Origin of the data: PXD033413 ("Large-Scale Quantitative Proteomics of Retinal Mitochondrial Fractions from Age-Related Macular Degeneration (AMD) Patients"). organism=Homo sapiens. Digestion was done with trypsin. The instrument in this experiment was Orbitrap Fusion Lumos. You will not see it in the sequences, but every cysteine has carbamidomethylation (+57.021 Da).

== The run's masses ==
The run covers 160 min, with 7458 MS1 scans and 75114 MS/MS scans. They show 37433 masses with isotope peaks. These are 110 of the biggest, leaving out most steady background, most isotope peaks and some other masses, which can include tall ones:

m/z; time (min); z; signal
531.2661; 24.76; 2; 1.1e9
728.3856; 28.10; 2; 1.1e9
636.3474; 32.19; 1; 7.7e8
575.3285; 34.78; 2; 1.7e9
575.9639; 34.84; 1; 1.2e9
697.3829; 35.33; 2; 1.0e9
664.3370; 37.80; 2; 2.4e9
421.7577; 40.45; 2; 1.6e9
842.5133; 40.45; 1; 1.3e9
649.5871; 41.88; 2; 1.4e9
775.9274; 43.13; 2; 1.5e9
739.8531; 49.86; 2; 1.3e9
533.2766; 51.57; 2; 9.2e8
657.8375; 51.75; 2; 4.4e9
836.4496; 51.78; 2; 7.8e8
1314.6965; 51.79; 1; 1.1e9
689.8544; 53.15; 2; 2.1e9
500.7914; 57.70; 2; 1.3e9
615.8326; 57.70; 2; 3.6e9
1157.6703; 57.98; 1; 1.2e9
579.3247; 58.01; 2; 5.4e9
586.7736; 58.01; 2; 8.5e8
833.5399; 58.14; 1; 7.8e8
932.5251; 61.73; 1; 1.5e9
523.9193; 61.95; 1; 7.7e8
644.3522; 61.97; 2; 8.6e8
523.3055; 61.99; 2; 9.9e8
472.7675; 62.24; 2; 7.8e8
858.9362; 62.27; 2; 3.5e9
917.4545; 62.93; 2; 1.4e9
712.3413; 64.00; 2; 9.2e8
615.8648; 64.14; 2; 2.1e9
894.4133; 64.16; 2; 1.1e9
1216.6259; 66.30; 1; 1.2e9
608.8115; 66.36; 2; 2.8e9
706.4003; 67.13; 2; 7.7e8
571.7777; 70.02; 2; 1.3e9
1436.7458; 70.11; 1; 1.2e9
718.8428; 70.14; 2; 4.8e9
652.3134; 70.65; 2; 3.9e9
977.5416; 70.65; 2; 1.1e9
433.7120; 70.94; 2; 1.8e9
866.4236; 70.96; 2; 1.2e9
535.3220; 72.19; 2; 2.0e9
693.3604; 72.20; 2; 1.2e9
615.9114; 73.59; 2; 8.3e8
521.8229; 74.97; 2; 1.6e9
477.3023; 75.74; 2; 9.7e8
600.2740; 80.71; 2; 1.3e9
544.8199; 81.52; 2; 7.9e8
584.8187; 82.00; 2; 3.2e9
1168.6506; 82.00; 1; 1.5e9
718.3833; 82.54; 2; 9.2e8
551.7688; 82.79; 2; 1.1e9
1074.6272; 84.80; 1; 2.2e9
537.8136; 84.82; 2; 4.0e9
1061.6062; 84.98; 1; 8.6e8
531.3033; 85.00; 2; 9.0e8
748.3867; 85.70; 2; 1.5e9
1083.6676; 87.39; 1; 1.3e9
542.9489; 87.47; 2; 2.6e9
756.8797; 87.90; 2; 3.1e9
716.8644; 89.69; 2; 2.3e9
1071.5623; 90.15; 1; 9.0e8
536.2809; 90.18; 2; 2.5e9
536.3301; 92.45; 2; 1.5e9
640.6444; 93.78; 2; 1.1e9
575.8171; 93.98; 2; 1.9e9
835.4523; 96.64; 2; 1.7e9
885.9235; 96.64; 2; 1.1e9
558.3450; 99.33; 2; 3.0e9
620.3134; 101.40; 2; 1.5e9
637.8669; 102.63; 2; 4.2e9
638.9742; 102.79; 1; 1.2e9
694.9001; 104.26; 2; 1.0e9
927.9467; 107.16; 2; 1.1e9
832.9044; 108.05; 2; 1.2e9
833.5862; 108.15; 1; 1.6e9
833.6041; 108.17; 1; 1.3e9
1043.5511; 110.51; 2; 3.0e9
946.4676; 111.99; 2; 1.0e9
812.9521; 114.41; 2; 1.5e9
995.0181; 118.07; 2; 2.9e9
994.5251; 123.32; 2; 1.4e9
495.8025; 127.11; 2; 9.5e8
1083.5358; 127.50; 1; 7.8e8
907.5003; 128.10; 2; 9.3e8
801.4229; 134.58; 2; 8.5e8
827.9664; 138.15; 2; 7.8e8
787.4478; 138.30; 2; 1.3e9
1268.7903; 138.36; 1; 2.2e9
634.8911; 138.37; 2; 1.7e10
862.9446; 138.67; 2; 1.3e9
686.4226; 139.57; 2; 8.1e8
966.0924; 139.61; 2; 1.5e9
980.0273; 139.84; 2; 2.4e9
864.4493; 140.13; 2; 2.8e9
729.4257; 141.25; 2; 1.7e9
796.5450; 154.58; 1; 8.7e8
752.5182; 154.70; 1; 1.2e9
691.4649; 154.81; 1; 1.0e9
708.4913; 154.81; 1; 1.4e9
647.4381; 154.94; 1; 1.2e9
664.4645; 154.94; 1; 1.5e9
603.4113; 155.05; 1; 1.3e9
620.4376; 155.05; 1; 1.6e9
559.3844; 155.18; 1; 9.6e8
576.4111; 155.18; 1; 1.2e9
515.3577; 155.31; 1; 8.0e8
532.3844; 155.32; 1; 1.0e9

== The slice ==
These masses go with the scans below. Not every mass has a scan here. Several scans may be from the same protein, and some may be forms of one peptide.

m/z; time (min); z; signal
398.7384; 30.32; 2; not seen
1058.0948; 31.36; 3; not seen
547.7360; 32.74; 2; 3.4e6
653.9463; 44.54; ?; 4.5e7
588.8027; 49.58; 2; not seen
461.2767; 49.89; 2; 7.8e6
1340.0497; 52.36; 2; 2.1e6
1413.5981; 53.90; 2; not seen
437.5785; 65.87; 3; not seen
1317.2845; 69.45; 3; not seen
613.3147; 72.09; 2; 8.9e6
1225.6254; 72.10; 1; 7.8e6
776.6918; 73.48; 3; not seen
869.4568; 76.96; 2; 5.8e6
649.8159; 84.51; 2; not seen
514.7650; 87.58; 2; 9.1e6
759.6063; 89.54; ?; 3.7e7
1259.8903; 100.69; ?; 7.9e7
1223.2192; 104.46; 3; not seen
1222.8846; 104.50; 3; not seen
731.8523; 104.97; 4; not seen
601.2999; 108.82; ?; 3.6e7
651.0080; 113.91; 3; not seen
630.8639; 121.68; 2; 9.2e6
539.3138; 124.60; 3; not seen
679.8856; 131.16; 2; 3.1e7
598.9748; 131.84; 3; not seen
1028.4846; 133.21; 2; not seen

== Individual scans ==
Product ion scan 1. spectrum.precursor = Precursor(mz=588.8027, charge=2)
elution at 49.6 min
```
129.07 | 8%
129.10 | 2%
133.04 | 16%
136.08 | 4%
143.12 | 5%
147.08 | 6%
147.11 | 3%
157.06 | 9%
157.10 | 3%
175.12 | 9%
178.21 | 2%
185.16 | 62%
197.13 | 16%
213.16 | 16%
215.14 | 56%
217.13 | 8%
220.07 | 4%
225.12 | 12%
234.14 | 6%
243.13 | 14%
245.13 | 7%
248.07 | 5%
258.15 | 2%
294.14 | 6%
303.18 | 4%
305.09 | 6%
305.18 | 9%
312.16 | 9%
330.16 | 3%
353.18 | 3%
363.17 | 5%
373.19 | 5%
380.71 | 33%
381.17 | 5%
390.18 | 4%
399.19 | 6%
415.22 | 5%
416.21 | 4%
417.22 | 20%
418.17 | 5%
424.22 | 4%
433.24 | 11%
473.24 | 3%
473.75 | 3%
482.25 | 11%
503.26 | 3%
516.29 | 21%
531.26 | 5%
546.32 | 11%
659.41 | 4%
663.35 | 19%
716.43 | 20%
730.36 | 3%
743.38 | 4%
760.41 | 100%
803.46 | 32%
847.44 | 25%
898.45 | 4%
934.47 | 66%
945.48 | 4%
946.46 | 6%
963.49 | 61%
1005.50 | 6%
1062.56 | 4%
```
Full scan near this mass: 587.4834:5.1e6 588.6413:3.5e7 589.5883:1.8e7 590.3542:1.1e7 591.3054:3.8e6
Assigned peaks: 175.12 -> y1; 215.14 -> a2; 217.13 -> int PF-CO; 225.12 -> b2-H2O; 243.13 -> b2; 245.13 -> int PF; 303.18 -> y2; 312.16 -> b3-H2O; 330.16 -> b3; 380.71 -> y6++; 399.19 -> b4-H2O; 417.22 -> y3; 424.22 -> y7++; 516.29 -> y4; 663.35 -> y5; 743.38 -> y6-NH3; 760.41 -> y6; 847.44 -> y7; 934.47 -> y8
Best candidate: ELSSPFVNQR - very high

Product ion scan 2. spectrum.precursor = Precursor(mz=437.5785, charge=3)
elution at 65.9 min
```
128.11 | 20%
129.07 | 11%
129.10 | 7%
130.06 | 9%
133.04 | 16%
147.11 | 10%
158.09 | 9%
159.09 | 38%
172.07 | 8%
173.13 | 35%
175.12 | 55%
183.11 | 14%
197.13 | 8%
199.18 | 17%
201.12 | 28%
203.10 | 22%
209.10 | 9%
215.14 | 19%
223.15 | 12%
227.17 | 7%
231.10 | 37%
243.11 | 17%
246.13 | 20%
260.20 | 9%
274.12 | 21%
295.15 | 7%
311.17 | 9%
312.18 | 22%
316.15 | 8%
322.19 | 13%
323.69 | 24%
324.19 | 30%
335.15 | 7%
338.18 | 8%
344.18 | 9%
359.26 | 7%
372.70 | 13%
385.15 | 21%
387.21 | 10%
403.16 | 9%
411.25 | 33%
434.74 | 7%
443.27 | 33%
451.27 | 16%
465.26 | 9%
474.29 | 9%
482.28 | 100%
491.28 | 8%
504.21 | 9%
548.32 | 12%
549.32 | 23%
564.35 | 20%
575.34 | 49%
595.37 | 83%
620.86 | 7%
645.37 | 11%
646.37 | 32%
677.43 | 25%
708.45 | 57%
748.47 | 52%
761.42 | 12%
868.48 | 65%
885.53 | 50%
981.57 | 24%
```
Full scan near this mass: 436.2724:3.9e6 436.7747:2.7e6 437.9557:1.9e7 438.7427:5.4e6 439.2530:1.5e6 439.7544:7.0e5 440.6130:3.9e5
Assigned peaks: 133.04 -> C(cam) immonium; 158.09 -> y1-NH3; 173.13 -> a2; 175.12 -> y1; 183.11 -> b2-H2O; 201.12 -> b2; 295.15 -> y2-NH3; 312.18 -> y2; 344.18 -> int TEL; 385.15 -> int ELC-H2O; 387.21 -> int LCL; 403.16 -> int ELC; 411.25 -> y3; 434.74 -> y7++; 465.26 -> y4-NH3; 482.28 -> y4; 491.28 -> y8++; 504.21 -> int TELC; 595.37 -> y5; 708.45 -> y6; 868.48 -> y7; 981.57 -> y8
Best candidate: VTELCLLAVHR - very high

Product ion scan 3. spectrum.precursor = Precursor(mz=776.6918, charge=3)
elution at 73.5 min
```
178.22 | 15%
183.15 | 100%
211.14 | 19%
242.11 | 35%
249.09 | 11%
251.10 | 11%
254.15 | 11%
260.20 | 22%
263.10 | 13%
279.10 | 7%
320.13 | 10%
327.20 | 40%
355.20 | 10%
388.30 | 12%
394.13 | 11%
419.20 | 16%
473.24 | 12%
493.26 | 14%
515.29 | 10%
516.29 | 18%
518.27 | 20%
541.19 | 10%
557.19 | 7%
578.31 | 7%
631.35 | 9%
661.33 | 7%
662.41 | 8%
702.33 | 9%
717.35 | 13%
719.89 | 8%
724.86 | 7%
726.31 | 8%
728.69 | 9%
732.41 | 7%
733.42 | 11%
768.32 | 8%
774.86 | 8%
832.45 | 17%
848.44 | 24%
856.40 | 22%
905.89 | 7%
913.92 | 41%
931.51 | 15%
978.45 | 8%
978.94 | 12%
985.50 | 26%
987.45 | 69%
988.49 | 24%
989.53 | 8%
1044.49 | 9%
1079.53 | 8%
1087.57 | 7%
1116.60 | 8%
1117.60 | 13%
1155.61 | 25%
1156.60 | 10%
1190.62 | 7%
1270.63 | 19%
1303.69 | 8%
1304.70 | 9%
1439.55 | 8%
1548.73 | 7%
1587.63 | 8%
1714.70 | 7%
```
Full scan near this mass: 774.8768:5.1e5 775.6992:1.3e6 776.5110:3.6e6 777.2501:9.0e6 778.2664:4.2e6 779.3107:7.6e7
Assigned peaks: 242.11 -> b3; 260.20 -> y2; 327.20 -> a4; 355.20 -> b4; 388.30 -> y3; 394.13 -> int DYD; 473.24 -> int PIFD; 493.26 -> y8++; 557.19 -> int DYDY; 578.31 -> y10++; 717.35 -> y12++; 733.42 -> y6; 774.86 -> y13++; 848.44 -> y7; 856.40 -> y14++; 913.92 -> y15++; 978.45 -> y16-H2O++; 978.94 -> y16-NH3++; 985.50 -> y8; 987.45 -> y16++; 1155.61 -> y10; 1270.63 -> y11; 1548.73 -> y13
Best candidate: SGPIFDYDYDGLHDTEDKIK - very high

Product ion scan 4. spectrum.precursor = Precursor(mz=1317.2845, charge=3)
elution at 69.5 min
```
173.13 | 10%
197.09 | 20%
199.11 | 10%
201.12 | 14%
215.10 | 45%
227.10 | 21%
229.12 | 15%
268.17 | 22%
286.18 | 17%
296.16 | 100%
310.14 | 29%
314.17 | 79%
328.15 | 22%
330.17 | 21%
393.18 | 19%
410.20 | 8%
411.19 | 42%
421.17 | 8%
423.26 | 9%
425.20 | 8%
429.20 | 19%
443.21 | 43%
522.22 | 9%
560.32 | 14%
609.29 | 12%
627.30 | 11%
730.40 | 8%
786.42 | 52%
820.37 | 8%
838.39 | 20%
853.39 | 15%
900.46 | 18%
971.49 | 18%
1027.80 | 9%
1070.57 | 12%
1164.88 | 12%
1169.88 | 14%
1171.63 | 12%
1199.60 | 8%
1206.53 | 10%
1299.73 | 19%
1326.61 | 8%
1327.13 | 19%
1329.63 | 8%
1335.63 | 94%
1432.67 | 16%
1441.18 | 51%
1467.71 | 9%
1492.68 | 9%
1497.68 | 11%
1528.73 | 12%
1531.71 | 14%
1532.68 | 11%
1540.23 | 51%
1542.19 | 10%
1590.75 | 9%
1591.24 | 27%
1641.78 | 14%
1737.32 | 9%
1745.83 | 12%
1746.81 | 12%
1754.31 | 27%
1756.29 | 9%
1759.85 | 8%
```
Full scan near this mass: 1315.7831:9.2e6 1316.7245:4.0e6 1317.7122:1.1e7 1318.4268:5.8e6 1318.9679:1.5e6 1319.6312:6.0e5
Assigned peaks: 173.13 -> int TV-CO; 197.09 -> b2-H2O; 199.11 -> int TP; 201.12 -> int TV; 215.10 -> b2; 227.10 -> int EP; 229.12 -> int VE; 286.18 -> a3; 296.16 -> b3-H2O; 310.14 -> int PET-H2O; 314.17 -> b3; 328.15 -> int PET; 330.17 -> int TVE; 423.26 -> y3; 425.20 -> b4-H2O; 429.20 -> int PETT; 443.21 -> b4; 560.32 -> y4; 627.30 -> int PETTPT; 786.42 -> y6; 820.37 -> y14-H2O++; 853.39 -> b8-H2O; 900.46 -> y7; 971.49 -> y8; 1070.57 -> y9; 1199.60 -> y10; 1326.61 -> y23-H2O++; 1327.13 -> y23-NH3++; 1335.63 -> y23++; 1432.67 -> y25-NH3++; 1441.18 -> y25++; 1528.73 -> y13; 1531.71 -> y27-NH3++; 1540.23 -> y27++; 1590.75 -> y28++; 1591.24 -> y28++ isotope; 1745.83 -> y31-NH3++; 1754.31 -> y31++
Best candidate: [+42.0106]-ATVEPETTPTPNPPTTEEEKTESNQEVANPEHYIK - high

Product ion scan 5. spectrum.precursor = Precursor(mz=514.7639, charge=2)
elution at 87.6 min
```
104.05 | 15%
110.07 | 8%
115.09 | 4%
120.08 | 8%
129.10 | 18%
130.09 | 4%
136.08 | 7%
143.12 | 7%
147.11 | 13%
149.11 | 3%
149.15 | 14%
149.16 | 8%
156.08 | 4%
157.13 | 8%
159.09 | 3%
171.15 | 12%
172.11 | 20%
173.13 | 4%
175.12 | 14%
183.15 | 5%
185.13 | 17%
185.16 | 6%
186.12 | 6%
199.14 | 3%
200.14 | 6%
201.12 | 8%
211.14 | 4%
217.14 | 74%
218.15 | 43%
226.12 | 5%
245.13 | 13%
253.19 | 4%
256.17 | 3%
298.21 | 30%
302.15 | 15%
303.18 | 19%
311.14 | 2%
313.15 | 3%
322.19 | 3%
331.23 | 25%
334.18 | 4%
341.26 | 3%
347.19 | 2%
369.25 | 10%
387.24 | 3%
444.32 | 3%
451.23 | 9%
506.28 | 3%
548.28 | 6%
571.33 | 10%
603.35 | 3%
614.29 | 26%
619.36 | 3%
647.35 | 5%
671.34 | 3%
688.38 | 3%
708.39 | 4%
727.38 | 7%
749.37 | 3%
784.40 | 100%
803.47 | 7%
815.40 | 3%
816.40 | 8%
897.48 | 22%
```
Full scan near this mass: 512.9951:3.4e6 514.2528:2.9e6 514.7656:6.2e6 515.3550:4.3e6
Assigned peaks: 104.05 -> M immonium; 120.08 -> F immonium; 136.08 -> Y immonium; 175.12 -> y1; 217.14 -> a2; 245.13 -> b2; 302.15 -> b3; 311.14 -> int YF; 334.18 -> int GLY; 451.23 -> y3; 614.29 -> y4; 727.38 -> y5; 784.40 -> y6; 897.48 -> y7
Best candidate: MLGLYFER - very high

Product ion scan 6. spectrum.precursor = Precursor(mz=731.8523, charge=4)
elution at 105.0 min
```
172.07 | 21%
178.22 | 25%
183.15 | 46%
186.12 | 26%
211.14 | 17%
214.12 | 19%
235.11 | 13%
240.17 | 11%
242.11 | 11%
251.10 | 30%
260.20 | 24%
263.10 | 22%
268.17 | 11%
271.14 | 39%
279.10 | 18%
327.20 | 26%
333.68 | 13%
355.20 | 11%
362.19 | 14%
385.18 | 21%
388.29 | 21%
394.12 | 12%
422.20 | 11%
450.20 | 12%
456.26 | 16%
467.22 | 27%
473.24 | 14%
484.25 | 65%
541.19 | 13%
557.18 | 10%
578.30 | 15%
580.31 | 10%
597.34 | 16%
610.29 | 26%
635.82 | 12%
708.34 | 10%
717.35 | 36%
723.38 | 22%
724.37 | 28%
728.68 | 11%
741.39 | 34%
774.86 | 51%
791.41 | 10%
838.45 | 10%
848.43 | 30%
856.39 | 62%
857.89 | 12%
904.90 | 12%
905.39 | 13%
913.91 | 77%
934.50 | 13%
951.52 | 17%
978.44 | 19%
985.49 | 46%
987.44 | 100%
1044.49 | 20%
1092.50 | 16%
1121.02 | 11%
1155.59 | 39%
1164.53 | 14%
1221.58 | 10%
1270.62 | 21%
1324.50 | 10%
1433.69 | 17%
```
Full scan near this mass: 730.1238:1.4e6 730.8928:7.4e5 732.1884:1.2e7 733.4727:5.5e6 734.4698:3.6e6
Against scan 3, the neutral mass is about 596.33 Da heavier. The peaks in common include scan 3's y10, y10++, y11, y12++, y13++, y14++, y15++ and y16++. Shifted by that mass: that scan's b4 to 951.52 (b10 here).
Assigned peaks: 172.07 -> b2; 183.15 -> int PI-CO; 186.12 -> int VN-CO; 211.14 -> int PI; 214.12 -> int VN; 235.11 -> int FD-CO; 242.11 -> int SGP; 251.10 -> int DY-CO; 260.20 -> y2; 263.10 -> int FD; 268.17 -> int GPI; 271.14 -> b3; 279.10 -> int DY; 327.20 -> int NVI; 355.20 -> int ISGP; 385.18 -> b4; 388.29 -> y3; 394.12 -> int DYD; 456.26 -> a5; 467.22 -> b5-NH3; 473.24 -> int PIFD; 484.25 -> b5; 541.19 -> int FDYD; 578.30 -> y10++; 580.31 -> b6-NH3; 597.34 -> b6; 635.82 -> y11++; 708.34 -> y12-H2O++; 717.35 -> y12++; 723.38 -> b8-H2O; 724.37 -> b8-NH3; 728.68 -> y18+++; 741.39 -> b8; 774.86 -> y13++; 848.43 -> y7; 856.39 -> y14++; 904.90 -> y15-H2O++; 905.39 -> y15-NH3++; 913.91 -> y15++; 934.50 -> b10-NH3; 951.52 -> b10; 978.44 -> y16-H2O++; 985.49 -> y8; 987.44 -> y16++; 1092.50 -> y18++; 1121.02 -> y19++; 1155.59 -> y10; 1164.53 -> y20++; 1270.62 -> y11; 1433.69 -> y12
Best candidate: NGVNVISGPIFDYDYDGLHDTEDKIK - very high

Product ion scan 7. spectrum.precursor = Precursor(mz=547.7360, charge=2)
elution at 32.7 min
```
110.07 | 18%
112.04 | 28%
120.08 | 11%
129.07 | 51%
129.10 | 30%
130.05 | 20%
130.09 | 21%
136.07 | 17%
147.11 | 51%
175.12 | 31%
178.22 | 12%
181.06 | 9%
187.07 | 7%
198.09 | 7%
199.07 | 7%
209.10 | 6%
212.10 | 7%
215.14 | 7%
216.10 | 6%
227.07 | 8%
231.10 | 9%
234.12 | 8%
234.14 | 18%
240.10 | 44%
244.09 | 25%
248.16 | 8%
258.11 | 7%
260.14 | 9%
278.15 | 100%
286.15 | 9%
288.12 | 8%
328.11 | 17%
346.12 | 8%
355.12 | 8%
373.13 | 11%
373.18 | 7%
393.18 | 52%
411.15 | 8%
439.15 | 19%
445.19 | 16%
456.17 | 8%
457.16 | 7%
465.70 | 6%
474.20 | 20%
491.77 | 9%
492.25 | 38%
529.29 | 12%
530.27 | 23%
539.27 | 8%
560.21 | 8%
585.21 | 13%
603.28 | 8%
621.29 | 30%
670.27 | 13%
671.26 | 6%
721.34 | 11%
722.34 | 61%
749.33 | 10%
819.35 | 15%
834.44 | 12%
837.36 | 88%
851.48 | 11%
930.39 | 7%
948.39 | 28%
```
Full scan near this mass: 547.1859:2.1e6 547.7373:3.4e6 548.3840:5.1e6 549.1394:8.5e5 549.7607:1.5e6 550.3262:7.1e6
Assigned peaks: 129.10 -> y1-H2O; 130.05 -> b1; 130.09 -> y1-NH3; 147.11 -> y1; 216.10 -> int QD-CO; 231.10 -> int TE; 240.10 -> b2-H2O; 244.09 -> int QD; 258.11 -> b2; 260.14 -> y2-H2O; 278.15 -> y2; 328.11 -> int DTE-H2O; 346.12 -> int DTE; 355.12 -> b3-H2O; 373.13 -> b3; 393.18 -> y3; 445.19 -> int DTEV; 456.17 -> b4-H2O; 474.20 -> y8-H2O++; 492.25 -> y4; 585.21 -> b5-H2O; 603.28 -> y5-H2O; 621.29 -> y5; 722.34 -> y6; 819.35 -> y7-H2O; 837.36 -> y7; 948.39 -> y8-NH3
Best candidate: [+42.0106]-SQDTEVDMK - very high

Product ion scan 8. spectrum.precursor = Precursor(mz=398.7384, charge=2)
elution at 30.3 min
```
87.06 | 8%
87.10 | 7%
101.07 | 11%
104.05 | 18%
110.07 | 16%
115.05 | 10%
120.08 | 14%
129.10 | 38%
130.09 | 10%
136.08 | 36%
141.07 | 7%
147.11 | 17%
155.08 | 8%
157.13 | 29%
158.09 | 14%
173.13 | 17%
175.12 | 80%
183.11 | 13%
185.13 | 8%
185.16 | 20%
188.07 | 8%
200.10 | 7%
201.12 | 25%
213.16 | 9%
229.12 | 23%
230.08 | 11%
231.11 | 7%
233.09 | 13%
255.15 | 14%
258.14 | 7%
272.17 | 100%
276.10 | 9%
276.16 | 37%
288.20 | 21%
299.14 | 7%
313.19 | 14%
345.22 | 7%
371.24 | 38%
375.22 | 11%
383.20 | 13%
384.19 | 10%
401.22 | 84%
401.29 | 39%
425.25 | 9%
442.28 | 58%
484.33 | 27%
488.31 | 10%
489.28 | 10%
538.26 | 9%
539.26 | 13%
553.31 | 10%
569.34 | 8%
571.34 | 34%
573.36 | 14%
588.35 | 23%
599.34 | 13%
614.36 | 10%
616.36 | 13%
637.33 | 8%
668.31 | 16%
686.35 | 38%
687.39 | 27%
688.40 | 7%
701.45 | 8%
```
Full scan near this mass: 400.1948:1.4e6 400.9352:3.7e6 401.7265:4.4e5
Assigned peaks: none
Best candidate: not identified

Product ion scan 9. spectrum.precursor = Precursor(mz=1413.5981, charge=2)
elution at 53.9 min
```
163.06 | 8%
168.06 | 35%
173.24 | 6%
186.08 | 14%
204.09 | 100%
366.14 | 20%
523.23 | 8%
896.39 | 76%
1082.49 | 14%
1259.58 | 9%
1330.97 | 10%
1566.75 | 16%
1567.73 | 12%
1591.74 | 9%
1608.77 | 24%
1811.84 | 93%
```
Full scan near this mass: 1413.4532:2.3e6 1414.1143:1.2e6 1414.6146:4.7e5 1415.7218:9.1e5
Assigned peaks: 168.06 -> oxonium HexNAc-2H2O; 186.08 -> oxonium HexNAc-H2O; 204.09 -> oxonium HexNAc; 366.14 -> oxonium HexHexNAc; 523.23 -> y4; 896.39 -> y7; 1082.49 -> y9; 1608.77 -> Y0; 1811.84 -> Y1
Best candidate: LVAN[+1216.4229]ESVPFETSCR selected as M+1 - high

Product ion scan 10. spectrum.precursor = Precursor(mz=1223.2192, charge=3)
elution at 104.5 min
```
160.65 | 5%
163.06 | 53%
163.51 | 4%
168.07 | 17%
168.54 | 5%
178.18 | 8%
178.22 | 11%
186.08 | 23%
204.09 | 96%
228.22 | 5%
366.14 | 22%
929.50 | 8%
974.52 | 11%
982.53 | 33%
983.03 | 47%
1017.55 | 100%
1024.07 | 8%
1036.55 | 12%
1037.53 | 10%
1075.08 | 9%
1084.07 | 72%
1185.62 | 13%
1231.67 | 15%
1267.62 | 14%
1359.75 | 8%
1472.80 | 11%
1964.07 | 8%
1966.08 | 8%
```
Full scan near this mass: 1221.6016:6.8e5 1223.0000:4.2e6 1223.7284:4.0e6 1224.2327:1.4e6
Assigned peaks: 168.07 -> oxonium HexNAc-2H2O; 186.08 -> oxonium HexNAc-H2O; 204.09 -> oxonium HexNAc; 366.14 -> oxonium HexHexNAc; 929.50 -> b8-H2O; 982.53 -> Y0++; 983.03 -> Y0++ isotope; 1017.55 -> y8; 1084.07 -> Y1++; 1185.62 -> Y2++; 1231.67 -> y10; 1359.75 -> y11; 1472.80 -> y12; 1964.07 -> Y0
Best candidate: N[+1702.5813]YTLLQTIPPFERPFK selected as M+1 - high

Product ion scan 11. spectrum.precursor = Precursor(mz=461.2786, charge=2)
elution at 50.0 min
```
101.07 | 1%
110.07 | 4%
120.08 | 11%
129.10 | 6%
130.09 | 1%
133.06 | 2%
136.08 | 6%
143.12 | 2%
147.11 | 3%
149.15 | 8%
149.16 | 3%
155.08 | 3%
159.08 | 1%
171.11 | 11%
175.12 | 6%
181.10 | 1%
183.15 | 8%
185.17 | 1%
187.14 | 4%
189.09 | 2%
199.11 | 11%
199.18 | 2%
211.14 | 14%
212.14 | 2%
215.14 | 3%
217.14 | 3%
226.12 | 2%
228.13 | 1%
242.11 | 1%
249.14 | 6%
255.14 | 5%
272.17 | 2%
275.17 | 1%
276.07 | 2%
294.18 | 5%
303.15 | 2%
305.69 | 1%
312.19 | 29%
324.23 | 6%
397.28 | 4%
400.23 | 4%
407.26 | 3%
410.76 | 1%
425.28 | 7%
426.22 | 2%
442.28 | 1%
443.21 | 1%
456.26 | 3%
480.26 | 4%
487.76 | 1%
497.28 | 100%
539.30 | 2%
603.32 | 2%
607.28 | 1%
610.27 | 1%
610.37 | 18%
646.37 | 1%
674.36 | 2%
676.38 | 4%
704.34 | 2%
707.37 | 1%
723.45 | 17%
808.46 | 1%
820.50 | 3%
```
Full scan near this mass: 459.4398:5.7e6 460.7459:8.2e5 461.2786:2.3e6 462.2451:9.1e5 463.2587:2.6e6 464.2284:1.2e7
Assigned peaks: 155.08 -> int PG; 171.11 -> a2; 175.12 -> y1; 181.10 -> b2-H2O; 183.15 -> int PL-CO; 199.11 -> b2; 211.14 -> int PL; 226.12 -> int PGA; 249.14 -> y5++; 255.14 -> y2-NH3; 272.17 -> y2; 294.18 -> b3-H2O; 305.69 -> y6++; 312.19 -> b3; 324.23 -> int PLL; 397.28 -> a4; 400.23 -> y4; 407.26 -> b4-H2O; 410.76 -> y8++; 425.28 -> b4; 480.26 -> y5-NH3; 497.28 -> y5; 610.37 -> y6; 723.45 -> y7; 820.50 -> y8
Best candidate: TPLLPGAPR - very high

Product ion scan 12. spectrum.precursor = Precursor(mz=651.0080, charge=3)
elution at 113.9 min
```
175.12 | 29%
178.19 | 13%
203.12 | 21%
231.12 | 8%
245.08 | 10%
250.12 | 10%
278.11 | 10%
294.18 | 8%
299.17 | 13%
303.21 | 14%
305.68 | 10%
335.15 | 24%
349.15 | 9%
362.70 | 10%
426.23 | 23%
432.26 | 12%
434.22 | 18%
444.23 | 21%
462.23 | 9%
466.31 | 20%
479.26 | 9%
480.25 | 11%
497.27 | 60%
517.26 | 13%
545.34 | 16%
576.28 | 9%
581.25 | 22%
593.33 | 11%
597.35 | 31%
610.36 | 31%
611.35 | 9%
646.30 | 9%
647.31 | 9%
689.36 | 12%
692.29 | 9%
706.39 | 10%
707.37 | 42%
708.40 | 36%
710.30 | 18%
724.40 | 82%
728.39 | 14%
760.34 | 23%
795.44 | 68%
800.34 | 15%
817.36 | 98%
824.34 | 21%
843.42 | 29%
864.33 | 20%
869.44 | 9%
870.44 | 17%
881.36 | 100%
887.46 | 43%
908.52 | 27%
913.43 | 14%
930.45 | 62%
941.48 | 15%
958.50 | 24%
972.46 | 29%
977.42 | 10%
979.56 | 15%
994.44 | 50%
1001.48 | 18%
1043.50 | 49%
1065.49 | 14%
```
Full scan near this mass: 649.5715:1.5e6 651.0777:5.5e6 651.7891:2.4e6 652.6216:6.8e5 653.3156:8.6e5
Assigned peaks: 175.12 -> y1; 303.21 -> y2; 432.26 -> y3; 466.31 -> b4; 545.34 -> y4; 597.35 -> b5; 728.39 -> b6; 795.44 -> y6; 843.42 -> b7; 908.52 -> y7; 972.46 -> b8; 979.56 -> y8; 1043.50 -> b9
Best candidate: RLPVMMDEALSYLEKR - very high

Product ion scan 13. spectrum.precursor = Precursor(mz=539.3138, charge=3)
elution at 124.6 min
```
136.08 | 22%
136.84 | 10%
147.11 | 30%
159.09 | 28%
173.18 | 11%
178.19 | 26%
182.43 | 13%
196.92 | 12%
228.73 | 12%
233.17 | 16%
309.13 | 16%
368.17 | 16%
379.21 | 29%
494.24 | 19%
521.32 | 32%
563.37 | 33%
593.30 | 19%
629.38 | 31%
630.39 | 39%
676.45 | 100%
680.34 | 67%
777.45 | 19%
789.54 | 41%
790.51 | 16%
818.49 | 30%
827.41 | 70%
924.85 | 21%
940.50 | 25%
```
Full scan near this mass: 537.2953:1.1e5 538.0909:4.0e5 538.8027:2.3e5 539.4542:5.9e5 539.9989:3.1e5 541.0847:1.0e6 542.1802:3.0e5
Assigned peaks: 379.21 -> y3; 494.24 -> y4; 563.37 -> b5; 593.30 -> y5; 676.45 -> b6; 680.34 -> y6; 789.54 -> b7; 827.41 -> y7; 940.50 -> y8
Best candidate: VRPPLIIFSVDGFR - very high

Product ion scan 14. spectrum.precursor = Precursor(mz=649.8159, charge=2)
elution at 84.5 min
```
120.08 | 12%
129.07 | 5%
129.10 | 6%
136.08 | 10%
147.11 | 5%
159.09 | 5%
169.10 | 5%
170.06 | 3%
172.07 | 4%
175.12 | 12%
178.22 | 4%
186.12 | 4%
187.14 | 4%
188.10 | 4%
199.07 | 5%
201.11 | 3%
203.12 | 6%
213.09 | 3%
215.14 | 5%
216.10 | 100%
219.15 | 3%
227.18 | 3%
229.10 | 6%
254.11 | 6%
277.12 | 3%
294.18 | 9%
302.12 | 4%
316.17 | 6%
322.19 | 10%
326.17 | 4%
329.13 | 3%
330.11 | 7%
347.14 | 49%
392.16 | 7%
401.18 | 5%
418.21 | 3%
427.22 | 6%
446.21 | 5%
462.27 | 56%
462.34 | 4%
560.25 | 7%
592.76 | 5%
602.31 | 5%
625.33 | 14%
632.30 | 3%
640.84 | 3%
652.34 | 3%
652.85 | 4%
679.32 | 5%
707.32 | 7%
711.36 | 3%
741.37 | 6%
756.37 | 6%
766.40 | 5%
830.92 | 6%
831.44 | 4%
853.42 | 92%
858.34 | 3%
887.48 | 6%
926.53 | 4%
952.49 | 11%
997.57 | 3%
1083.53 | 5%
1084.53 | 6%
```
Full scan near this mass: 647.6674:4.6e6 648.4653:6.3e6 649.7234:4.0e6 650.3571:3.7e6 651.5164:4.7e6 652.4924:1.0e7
Assigned peaks: 120.08 -> F immonium; 129.10 -> y1-H2O; 136.08 -> Y immonium; 147.11 -> y1; 169.10 -> int PA; 188.10 -> a2; 199.07 -> b2-NH3; 201.11 -> int PM-CO; 216.10 -> b2; 229.10 -> int PM; 294.18 -> y2; 316.17 -> int PAF; 329.13 -> b3-H2O; 330.11 -> b3-NH3; 347.14 -> b3; 392.16 -> int PMY; 418.21 -> a4; 427.22 -> y7++; 446.21 -> b4; 462.27 -> y4; 560.25 -> int PMYPA; 625.33 -> y5; 707.32 -> int PMYPAF; 756.37 -> y6; 853.42 -> y7; 952.49 -> y8; 1083.53 -> y9; 1084.53 -> y9 isotope
Best candidate: TNMVPMYPAFK - very high

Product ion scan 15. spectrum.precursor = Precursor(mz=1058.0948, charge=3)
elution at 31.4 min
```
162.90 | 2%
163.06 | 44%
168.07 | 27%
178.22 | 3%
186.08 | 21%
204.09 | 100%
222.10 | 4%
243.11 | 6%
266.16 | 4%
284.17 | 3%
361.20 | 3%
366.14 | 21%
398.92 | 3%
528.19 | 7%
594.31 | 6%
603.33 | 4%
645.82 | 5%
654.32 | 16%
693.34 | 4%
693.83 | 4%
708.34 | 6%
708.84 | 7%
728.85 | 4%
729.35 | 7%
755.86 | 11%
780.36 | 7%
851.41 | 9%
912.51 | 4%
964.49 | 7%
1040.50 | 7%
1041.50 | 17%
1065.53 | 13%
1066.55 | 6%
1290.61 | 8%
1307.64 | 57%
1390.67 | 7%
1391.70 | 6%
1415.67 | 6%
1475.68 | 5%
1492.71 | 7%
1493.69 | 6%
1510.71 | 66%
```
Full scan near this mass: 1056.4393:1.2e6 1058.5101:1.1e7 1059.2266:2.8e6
Assigned peaks: 168.07 -> oxonium HexNAc-2H2O; 186.08 -> oxonium HexNAc-H2O; 204.09 -> oxonium HexNAc; 243.11 -> b2; 266.16 -> y2-H2O; 284.17 -> y2; 366.14 -> oxonium HexHexNAc; 528.19 -> oxonium Hex2HexNAc; 594.31 -> y4; 654.32 -> Y0++; 755.86 -> Y1++; 780.36 -> y6; 851.41 -> y7; 964.49 -> y8; 1065.53 -> y9; 1307.64 -> Y0; 1510.71 -> Y1
Best candidate: N[+1864.6342]QTLAGEYFHK - high

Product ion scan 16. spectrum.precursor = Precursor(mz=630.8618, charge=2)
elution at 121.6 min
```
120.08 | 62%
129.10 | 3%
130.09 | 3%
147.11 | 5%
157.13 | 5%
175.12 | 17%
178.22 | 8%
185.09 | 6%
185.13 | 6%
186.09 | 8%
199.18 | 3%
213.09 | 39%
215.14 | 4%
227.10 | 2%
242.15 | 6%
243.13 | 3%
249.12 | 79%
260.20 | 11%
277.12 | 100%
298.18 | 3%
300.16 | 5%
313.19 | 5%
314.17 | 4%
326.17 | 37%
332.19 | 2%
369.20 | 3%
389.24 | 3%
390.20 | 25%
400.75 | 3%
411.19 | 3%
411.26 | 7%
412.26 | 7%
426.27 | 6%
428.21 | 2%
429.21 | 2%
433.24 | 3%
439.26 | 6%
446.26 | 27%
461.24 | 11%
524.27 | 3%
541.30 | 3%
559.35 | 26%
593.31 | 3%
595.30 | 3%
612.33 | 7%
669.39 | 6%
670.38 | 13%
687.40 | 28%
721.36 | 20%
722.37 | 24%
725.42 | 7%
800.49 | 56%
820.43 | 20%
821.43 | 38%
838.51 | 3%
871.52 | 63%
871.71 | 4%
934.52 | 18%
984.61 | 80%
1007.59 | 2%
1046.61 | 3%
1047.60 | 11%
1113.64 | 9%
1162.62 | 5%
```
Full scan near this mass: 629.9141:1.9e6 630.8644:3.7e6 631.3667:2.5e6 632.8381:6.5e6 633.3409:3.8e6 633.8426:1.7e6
Assigned peaks: 120.08 -> F immonium; 129.10 -> y1-H2O; 130.09 -> y1-NH3; 147.11 -> y1; 157.13 -> int LA-CO; 185.13 -> int LA; 215.14 -> int EL-CO; 242.15 -> int LQ; 243.13 -> int EL; 249.12 -> a2; 260.20 -> y2; 277.12 -> b2; 300.16 -> int LGE; 313.19 -> int ALQ; 314.17 -> int ELA; 389.24 -> y3; 390.20 -> b3; 400.75 -> y7++; 426.27 -> int LALQ; 428.21 -> int QLGE; 446.26 -> y4; 461.24 -> b4; 559.35 -> y5; 669.39 -> y6-H2O; 670.38 -> y6-NH3; 687.40 -> y6; 800.49 -> y7; 871.52 -> y8; 984.61 -> y9; 1113.64 -> y10
Best candidate: FELALQLGELK - very high

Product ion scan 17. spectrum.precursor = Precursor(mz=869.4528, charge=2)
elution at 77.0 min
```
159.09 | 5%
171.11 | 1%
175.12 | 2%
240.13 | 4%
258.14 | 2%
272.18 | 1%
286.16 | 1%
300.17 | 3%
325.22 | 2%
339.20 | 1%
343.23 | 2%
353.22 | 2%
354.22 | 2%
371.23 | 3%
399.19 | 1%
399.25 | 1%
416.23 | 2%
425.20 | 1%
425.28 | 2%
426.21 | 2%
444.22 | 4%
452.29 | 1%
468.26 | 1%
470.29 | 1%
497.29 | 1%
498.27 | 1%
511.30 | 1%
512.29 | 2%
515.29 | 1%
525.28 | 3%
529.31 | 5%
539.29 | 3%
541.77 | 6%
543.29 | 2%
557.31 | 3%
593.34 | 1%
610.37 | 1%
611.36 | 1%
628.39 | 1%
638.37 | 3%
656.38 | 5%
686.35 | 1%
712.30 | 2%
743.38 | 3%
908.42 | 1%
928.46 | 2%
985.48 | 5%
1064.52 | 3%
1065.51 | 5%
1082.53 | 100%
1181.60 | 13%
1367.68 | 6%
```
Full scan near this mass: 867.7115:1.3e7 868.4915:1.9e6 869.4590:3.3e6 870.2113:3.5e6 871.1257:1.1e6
Assigned peaks: 159.09 -> W immonium; 171.11 -> b2; 175.12 -> y1; 240.13 -> b3-H2O; 258.14 -> b3; 272.18 -> int LW-CO; 286.16 -> int WV; 300.17 -> int LW; 343.23 -> a4; 353.22 -> b4-H2O; 354.22 -> y3-NH3; 371.23 -> b4; 444.22 -> int GSLW; 468.26 -> y4-NH3; 525.28 -> y5-NH3; 529.31 -> a5; 539.29 -> b5-H2O; 541.77 -> y12++; 557.31 -> b5; 638.37 -> b6-H2O; 656.38 -> b6; 686.35 -> y7; 743.38 -> y8; 928.46 -> y10; 985.48 -> y11; 1064.52 -> y12-H2O; 1065.51 -> y12-NH3; 1082.53 -> y12; 1181.60 -> y13; 1367.68 -> b15
Best candidate: LGSLWVPGGQGGSGNPVR - very high

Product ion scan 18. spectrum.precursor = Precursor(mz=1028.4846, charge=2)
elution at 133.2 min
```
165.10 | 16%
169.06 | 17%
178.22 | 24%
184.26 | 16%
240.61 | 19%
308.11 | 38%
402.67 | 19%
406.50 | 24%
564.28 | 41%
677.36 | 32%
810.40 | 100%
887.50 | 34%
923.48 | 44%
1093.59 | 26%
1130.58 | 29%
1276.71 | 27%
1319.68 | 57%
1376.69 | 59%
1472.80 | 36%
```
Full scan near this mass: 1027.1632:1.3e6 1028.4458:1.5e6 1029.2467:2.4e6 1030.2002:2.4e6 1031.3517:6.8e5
Assigned peaks: 308.11 -> b2; 677.36 -> int PDTHLL; 810.40 -> y7; 923.48 -> y8; 1093.59 -> y10; 1319.68 -> y12; 1376.69 -> y13
Best candidate: FCSGDLGPEGILPDTHLLD - high

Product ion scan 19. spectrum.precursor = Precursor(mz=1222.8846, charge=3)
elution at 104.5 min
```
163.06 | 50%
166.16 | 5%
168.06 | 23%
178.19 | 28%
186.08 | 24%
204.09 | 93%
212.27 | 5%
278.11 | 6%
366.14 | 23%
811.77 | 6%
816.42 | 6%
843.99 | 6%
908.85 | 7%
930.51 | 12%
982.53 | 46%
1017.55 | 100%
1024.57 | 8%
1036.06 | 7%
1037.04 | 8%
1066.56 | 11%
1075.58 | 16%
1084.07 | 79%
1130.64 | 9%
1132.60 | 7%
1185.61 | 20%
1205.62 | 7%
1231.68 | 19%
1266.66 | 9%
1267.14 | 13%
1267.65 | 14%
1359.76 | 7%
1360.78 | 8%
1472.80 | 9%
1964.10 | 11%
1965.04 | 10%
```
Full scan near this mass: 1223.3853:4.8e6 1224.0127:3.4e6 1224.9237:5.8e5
Assigned peaks: 168.06 -> oxonium HexNAc-2H2O; 186.08 -> oxonium HexNAc-H2O; 204.09 -> oxonium HexNAc; 278.11 -> b2; 366.14 -> oxonium HexHexNAc; 816.42 -> b7-H2O; 843.99 -> y14++; 930.51 -> b8-NH3; 982.53 -> Y0++; 1017.55 -> y8; 1084.07 -> Y1++; 1130.64 -> y9; 1185.61 -> Y2++; 1231.68 -> y10; 1266.66 -> Y3++; 1359.76 -> y11; 1472.80 -> y12
Best candidate: N[+1702.5813]YTLLQTIPPFERPFK - high

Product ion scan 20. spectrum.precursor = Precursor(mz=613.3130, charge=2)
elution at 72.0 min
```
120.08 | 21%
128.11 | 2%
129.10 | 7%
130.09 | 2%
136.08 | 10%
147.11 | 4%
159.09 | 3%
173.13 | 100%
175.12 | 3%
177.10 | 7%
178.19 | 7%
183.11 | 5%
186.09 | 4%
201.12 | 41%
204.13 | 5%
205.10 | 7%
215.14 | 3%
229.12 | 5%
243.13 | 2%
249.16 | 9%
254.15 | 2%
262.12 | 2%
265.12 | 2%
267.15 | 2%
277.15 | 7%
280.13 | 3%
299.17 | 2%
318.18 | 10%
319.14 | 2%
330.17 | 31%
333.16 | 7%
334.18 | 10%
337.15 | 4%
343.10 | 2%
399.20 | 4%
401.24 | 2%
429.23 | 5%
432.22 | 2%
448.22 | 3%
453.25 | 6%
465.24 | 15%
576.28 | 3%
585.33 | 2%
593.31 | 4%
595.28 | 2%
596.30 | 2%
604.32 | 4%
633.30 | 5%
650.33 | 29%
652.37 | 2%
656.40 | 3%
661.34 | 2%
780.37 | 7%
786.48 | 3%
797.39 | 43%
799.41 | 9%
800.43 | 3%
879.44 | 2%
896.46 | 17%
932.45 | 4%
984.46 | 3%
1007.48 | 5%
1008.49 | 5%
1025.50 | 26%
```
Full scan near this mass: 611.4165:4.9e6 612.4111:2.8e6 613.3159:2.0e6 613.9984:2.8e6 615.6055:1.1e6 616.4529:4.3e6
Assigned peaks: 120.08 -> F immonium; 129.10 -> y1-H2O; 130.09 -> y1-NH3; 147.11 -> y1; 173.13 -> a2; 177.10 -> int FG-CO; 183.11 -> b2-H2O; 186.09 -> int GQ; 201.12 -> b2; 204.13 -> y2; 205.10 -> int FG; 215.14 -> int IE-CO; 229.12 -> int EV; 243.13 -> int IE; 262.12 -> int FN; 318.18 -> y3; 319.14 -> int FNG; 330.17 -> b3; 333.16 -> int FGQ; 399.20 -> y7++; 401.24 -> a4; 429.23 -> b4; 448.22 -> y4-NH3; 465.24 -> y4; 576.28 -> y5-NH3; 593.31 -> y5; 633.30 -> y6-NH3; 650.33 -> y6; 780.37 -> y7-NH3; 797.39 -> y7; 879.44 -> y8-NH3; 896.46 -> y8; 1025.50 -> y9
Best candidate: SIEVFGQFNGK - very high

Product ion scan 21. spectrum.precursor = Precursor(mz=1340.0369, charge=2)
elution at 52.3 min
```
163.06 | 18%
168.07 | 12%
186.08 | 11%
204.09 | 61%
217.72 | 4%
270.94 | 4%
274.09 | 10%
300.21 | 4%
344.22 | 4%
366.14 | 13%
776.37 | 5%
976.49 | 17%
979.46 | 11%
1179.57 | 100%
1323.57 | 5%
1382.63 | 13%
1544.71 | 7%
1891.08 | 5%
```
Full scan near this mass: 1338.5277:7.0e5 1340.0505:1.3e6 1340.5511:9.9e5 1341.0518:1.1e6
Assigned peaks: none
Best candidate: not identified

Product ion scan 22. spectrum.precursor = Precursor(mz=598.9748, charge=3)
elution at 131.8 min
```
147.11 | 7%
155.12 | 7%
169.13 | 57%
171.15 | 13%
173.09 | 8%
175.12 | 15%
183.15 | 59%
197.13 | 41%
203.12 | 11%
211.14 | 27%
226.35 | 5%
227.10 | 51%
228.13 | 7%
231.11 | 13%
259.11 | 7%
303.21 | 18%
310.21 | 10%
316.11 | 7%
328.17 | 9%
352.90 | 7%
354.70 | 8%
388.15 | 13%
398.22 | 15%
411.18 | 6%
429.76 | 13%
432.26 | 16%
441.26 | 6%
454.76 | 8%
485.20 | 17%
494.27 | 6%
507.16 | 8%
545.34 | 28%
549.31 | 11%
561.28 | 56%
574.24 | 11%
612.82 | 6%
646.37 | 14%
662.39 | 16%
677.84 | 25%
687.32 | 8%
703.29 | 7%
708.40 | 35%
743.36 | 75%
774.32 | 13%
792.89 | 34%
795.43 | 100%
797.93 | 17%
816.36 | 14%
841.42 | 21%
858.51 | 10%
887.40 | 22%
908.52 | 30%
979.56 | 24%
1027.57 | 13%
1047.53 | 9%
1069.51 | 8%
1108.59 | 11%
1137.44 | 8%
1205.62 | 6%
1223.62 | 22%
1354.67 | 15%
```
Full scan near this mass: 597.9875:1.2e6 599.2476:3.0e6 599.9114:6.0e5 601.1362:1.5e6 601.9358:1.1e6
Compared with scan 12, the neutral mass is about 156.10 Da lighter. Recurring here: that scan's y1, y2, y3, y4, y6, y7 and y8. Shifted by that mass: that scan's b4 to 310.21 (b3 here), b7 to 687.32 (b6 here), b8 to 816.36 (b7 here), b9 to 887.40 (b8 here).
Assigned peaks: 169.13 -> int PV-CO; 175.12 -> y1; 183.15 -> a2; 197.13 -> int PV; 203.12 -> int VM-CO; 211.14 -> b2; 231.11 -> int VM; 303.21 -> y2; 310.21 -> b3; 316.11 -> int DEA; 328.17 -> int PVM; 354.70 -> y5++; 398.22 -> y6++; 432.26 -> y3; 454.76 -> y7++; 545.34 -> y4; 561.28 -> y14+++; 574.24 -> int PVMMD; 677.84 -> y11++; 687.32 -> b6; 708.40 -> y5; 743.36 -> y12++; 792.89 -> y13++; 795.43 -> y6; 816.36 -> b7; 841.42 -> y14++; 887.40 -> b8; 908.52 -> y7; 979.56 -> y8; 1069.51 -> b10-H2O; 1108.59 -> y9; 1205.62 -> y10-H2O; 1223.62 -> y10; 1354.67 -> y11
Best candidate: LPVMMDEALSYLEKR - very high

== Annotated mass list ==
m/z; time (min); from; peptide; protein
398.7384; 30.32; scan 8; no label; -
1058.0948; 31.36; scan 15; N[+1864.6342]QTLAGEYFHK; SEL1L3
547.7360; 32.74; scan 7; [+42.0106]-SQDTEVDMK; SLC3A2
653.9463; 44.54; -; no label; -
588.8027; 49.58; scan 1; ELSSPFVNQR; TLCD4
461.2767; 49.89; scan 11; TPLLPGAPR; SLC17A5
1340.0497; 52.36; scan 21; no label; -
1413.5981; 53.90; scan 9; LVAN[+1216.4229]ESVPFETSCR selected as M+1; P4HTM
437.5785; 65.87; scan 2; VTELCLLAVHR; TREX1
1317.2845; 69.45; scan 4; [+42.0106]-ATVEPETTPTPNPPTTEEEKTESNQEVANPEHYIK; EIF4E
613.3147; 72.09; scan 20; SIEVFGQFNGK; C9
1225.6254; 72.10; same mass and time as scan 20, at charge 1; SIEVFGQFNGK; C9
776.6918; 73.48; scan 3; SGPIFDYDYDGLHDTEDKIK; ENPP2
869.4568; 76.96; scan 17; LGSLWVPGGQGGSGNPVR; TAP1
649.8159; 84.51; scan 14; TNMVPMYPAFK; ENPP2
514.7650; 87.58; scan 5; MLGLYFER; SLC16A8
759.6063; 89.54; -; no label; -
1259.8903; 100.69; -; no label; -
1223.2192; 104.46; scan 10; N[+1702.5813]YTLLQTIPPFERPFK selected as M+1; SEL1L3
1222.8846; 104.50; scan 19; N[+1702.5813]YTLLQTIPPFERPFK; SEL1L3
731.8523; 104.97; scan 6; NGVNVISGPIFDYDYDGLHDTEDKIK; ENPP2
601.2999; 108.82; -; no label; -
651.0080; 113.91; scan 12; RLPVMMDEALSYLEKR; ALG5
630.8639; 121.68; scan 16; FELALQLGELK; COPB2
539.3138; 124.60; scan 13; VRPPLIIFSVDGFR; ENPP2
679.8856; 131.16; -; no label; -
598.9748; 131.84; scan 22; LPVMMDEALSYLEKR; ALG5
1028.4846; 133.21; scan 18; FCSGDLGPEGILPDTHLLD; SLC27A1

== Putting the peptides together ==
- Scans 3, 6, 13 and 14: 4 peptides of Autotaxin (ENPP2, Q13822). These scans cover residues 162-175, 700-710 and 729-754 of its 863 residues.
- Scans 10, 15 and 19: 2 peptides of Protein sel-1 homolog 3 (SEL1L3, Q68CR1). These scans cover residues 201-216 and 818-828 of its 1132 residues.
- Scans 12 and 22: 2 peptides of Dolichyl-phosphate beta-glucosyltransferase (ALG5, Q9Y673). These scans cover residues 79-94 of its 324 residues.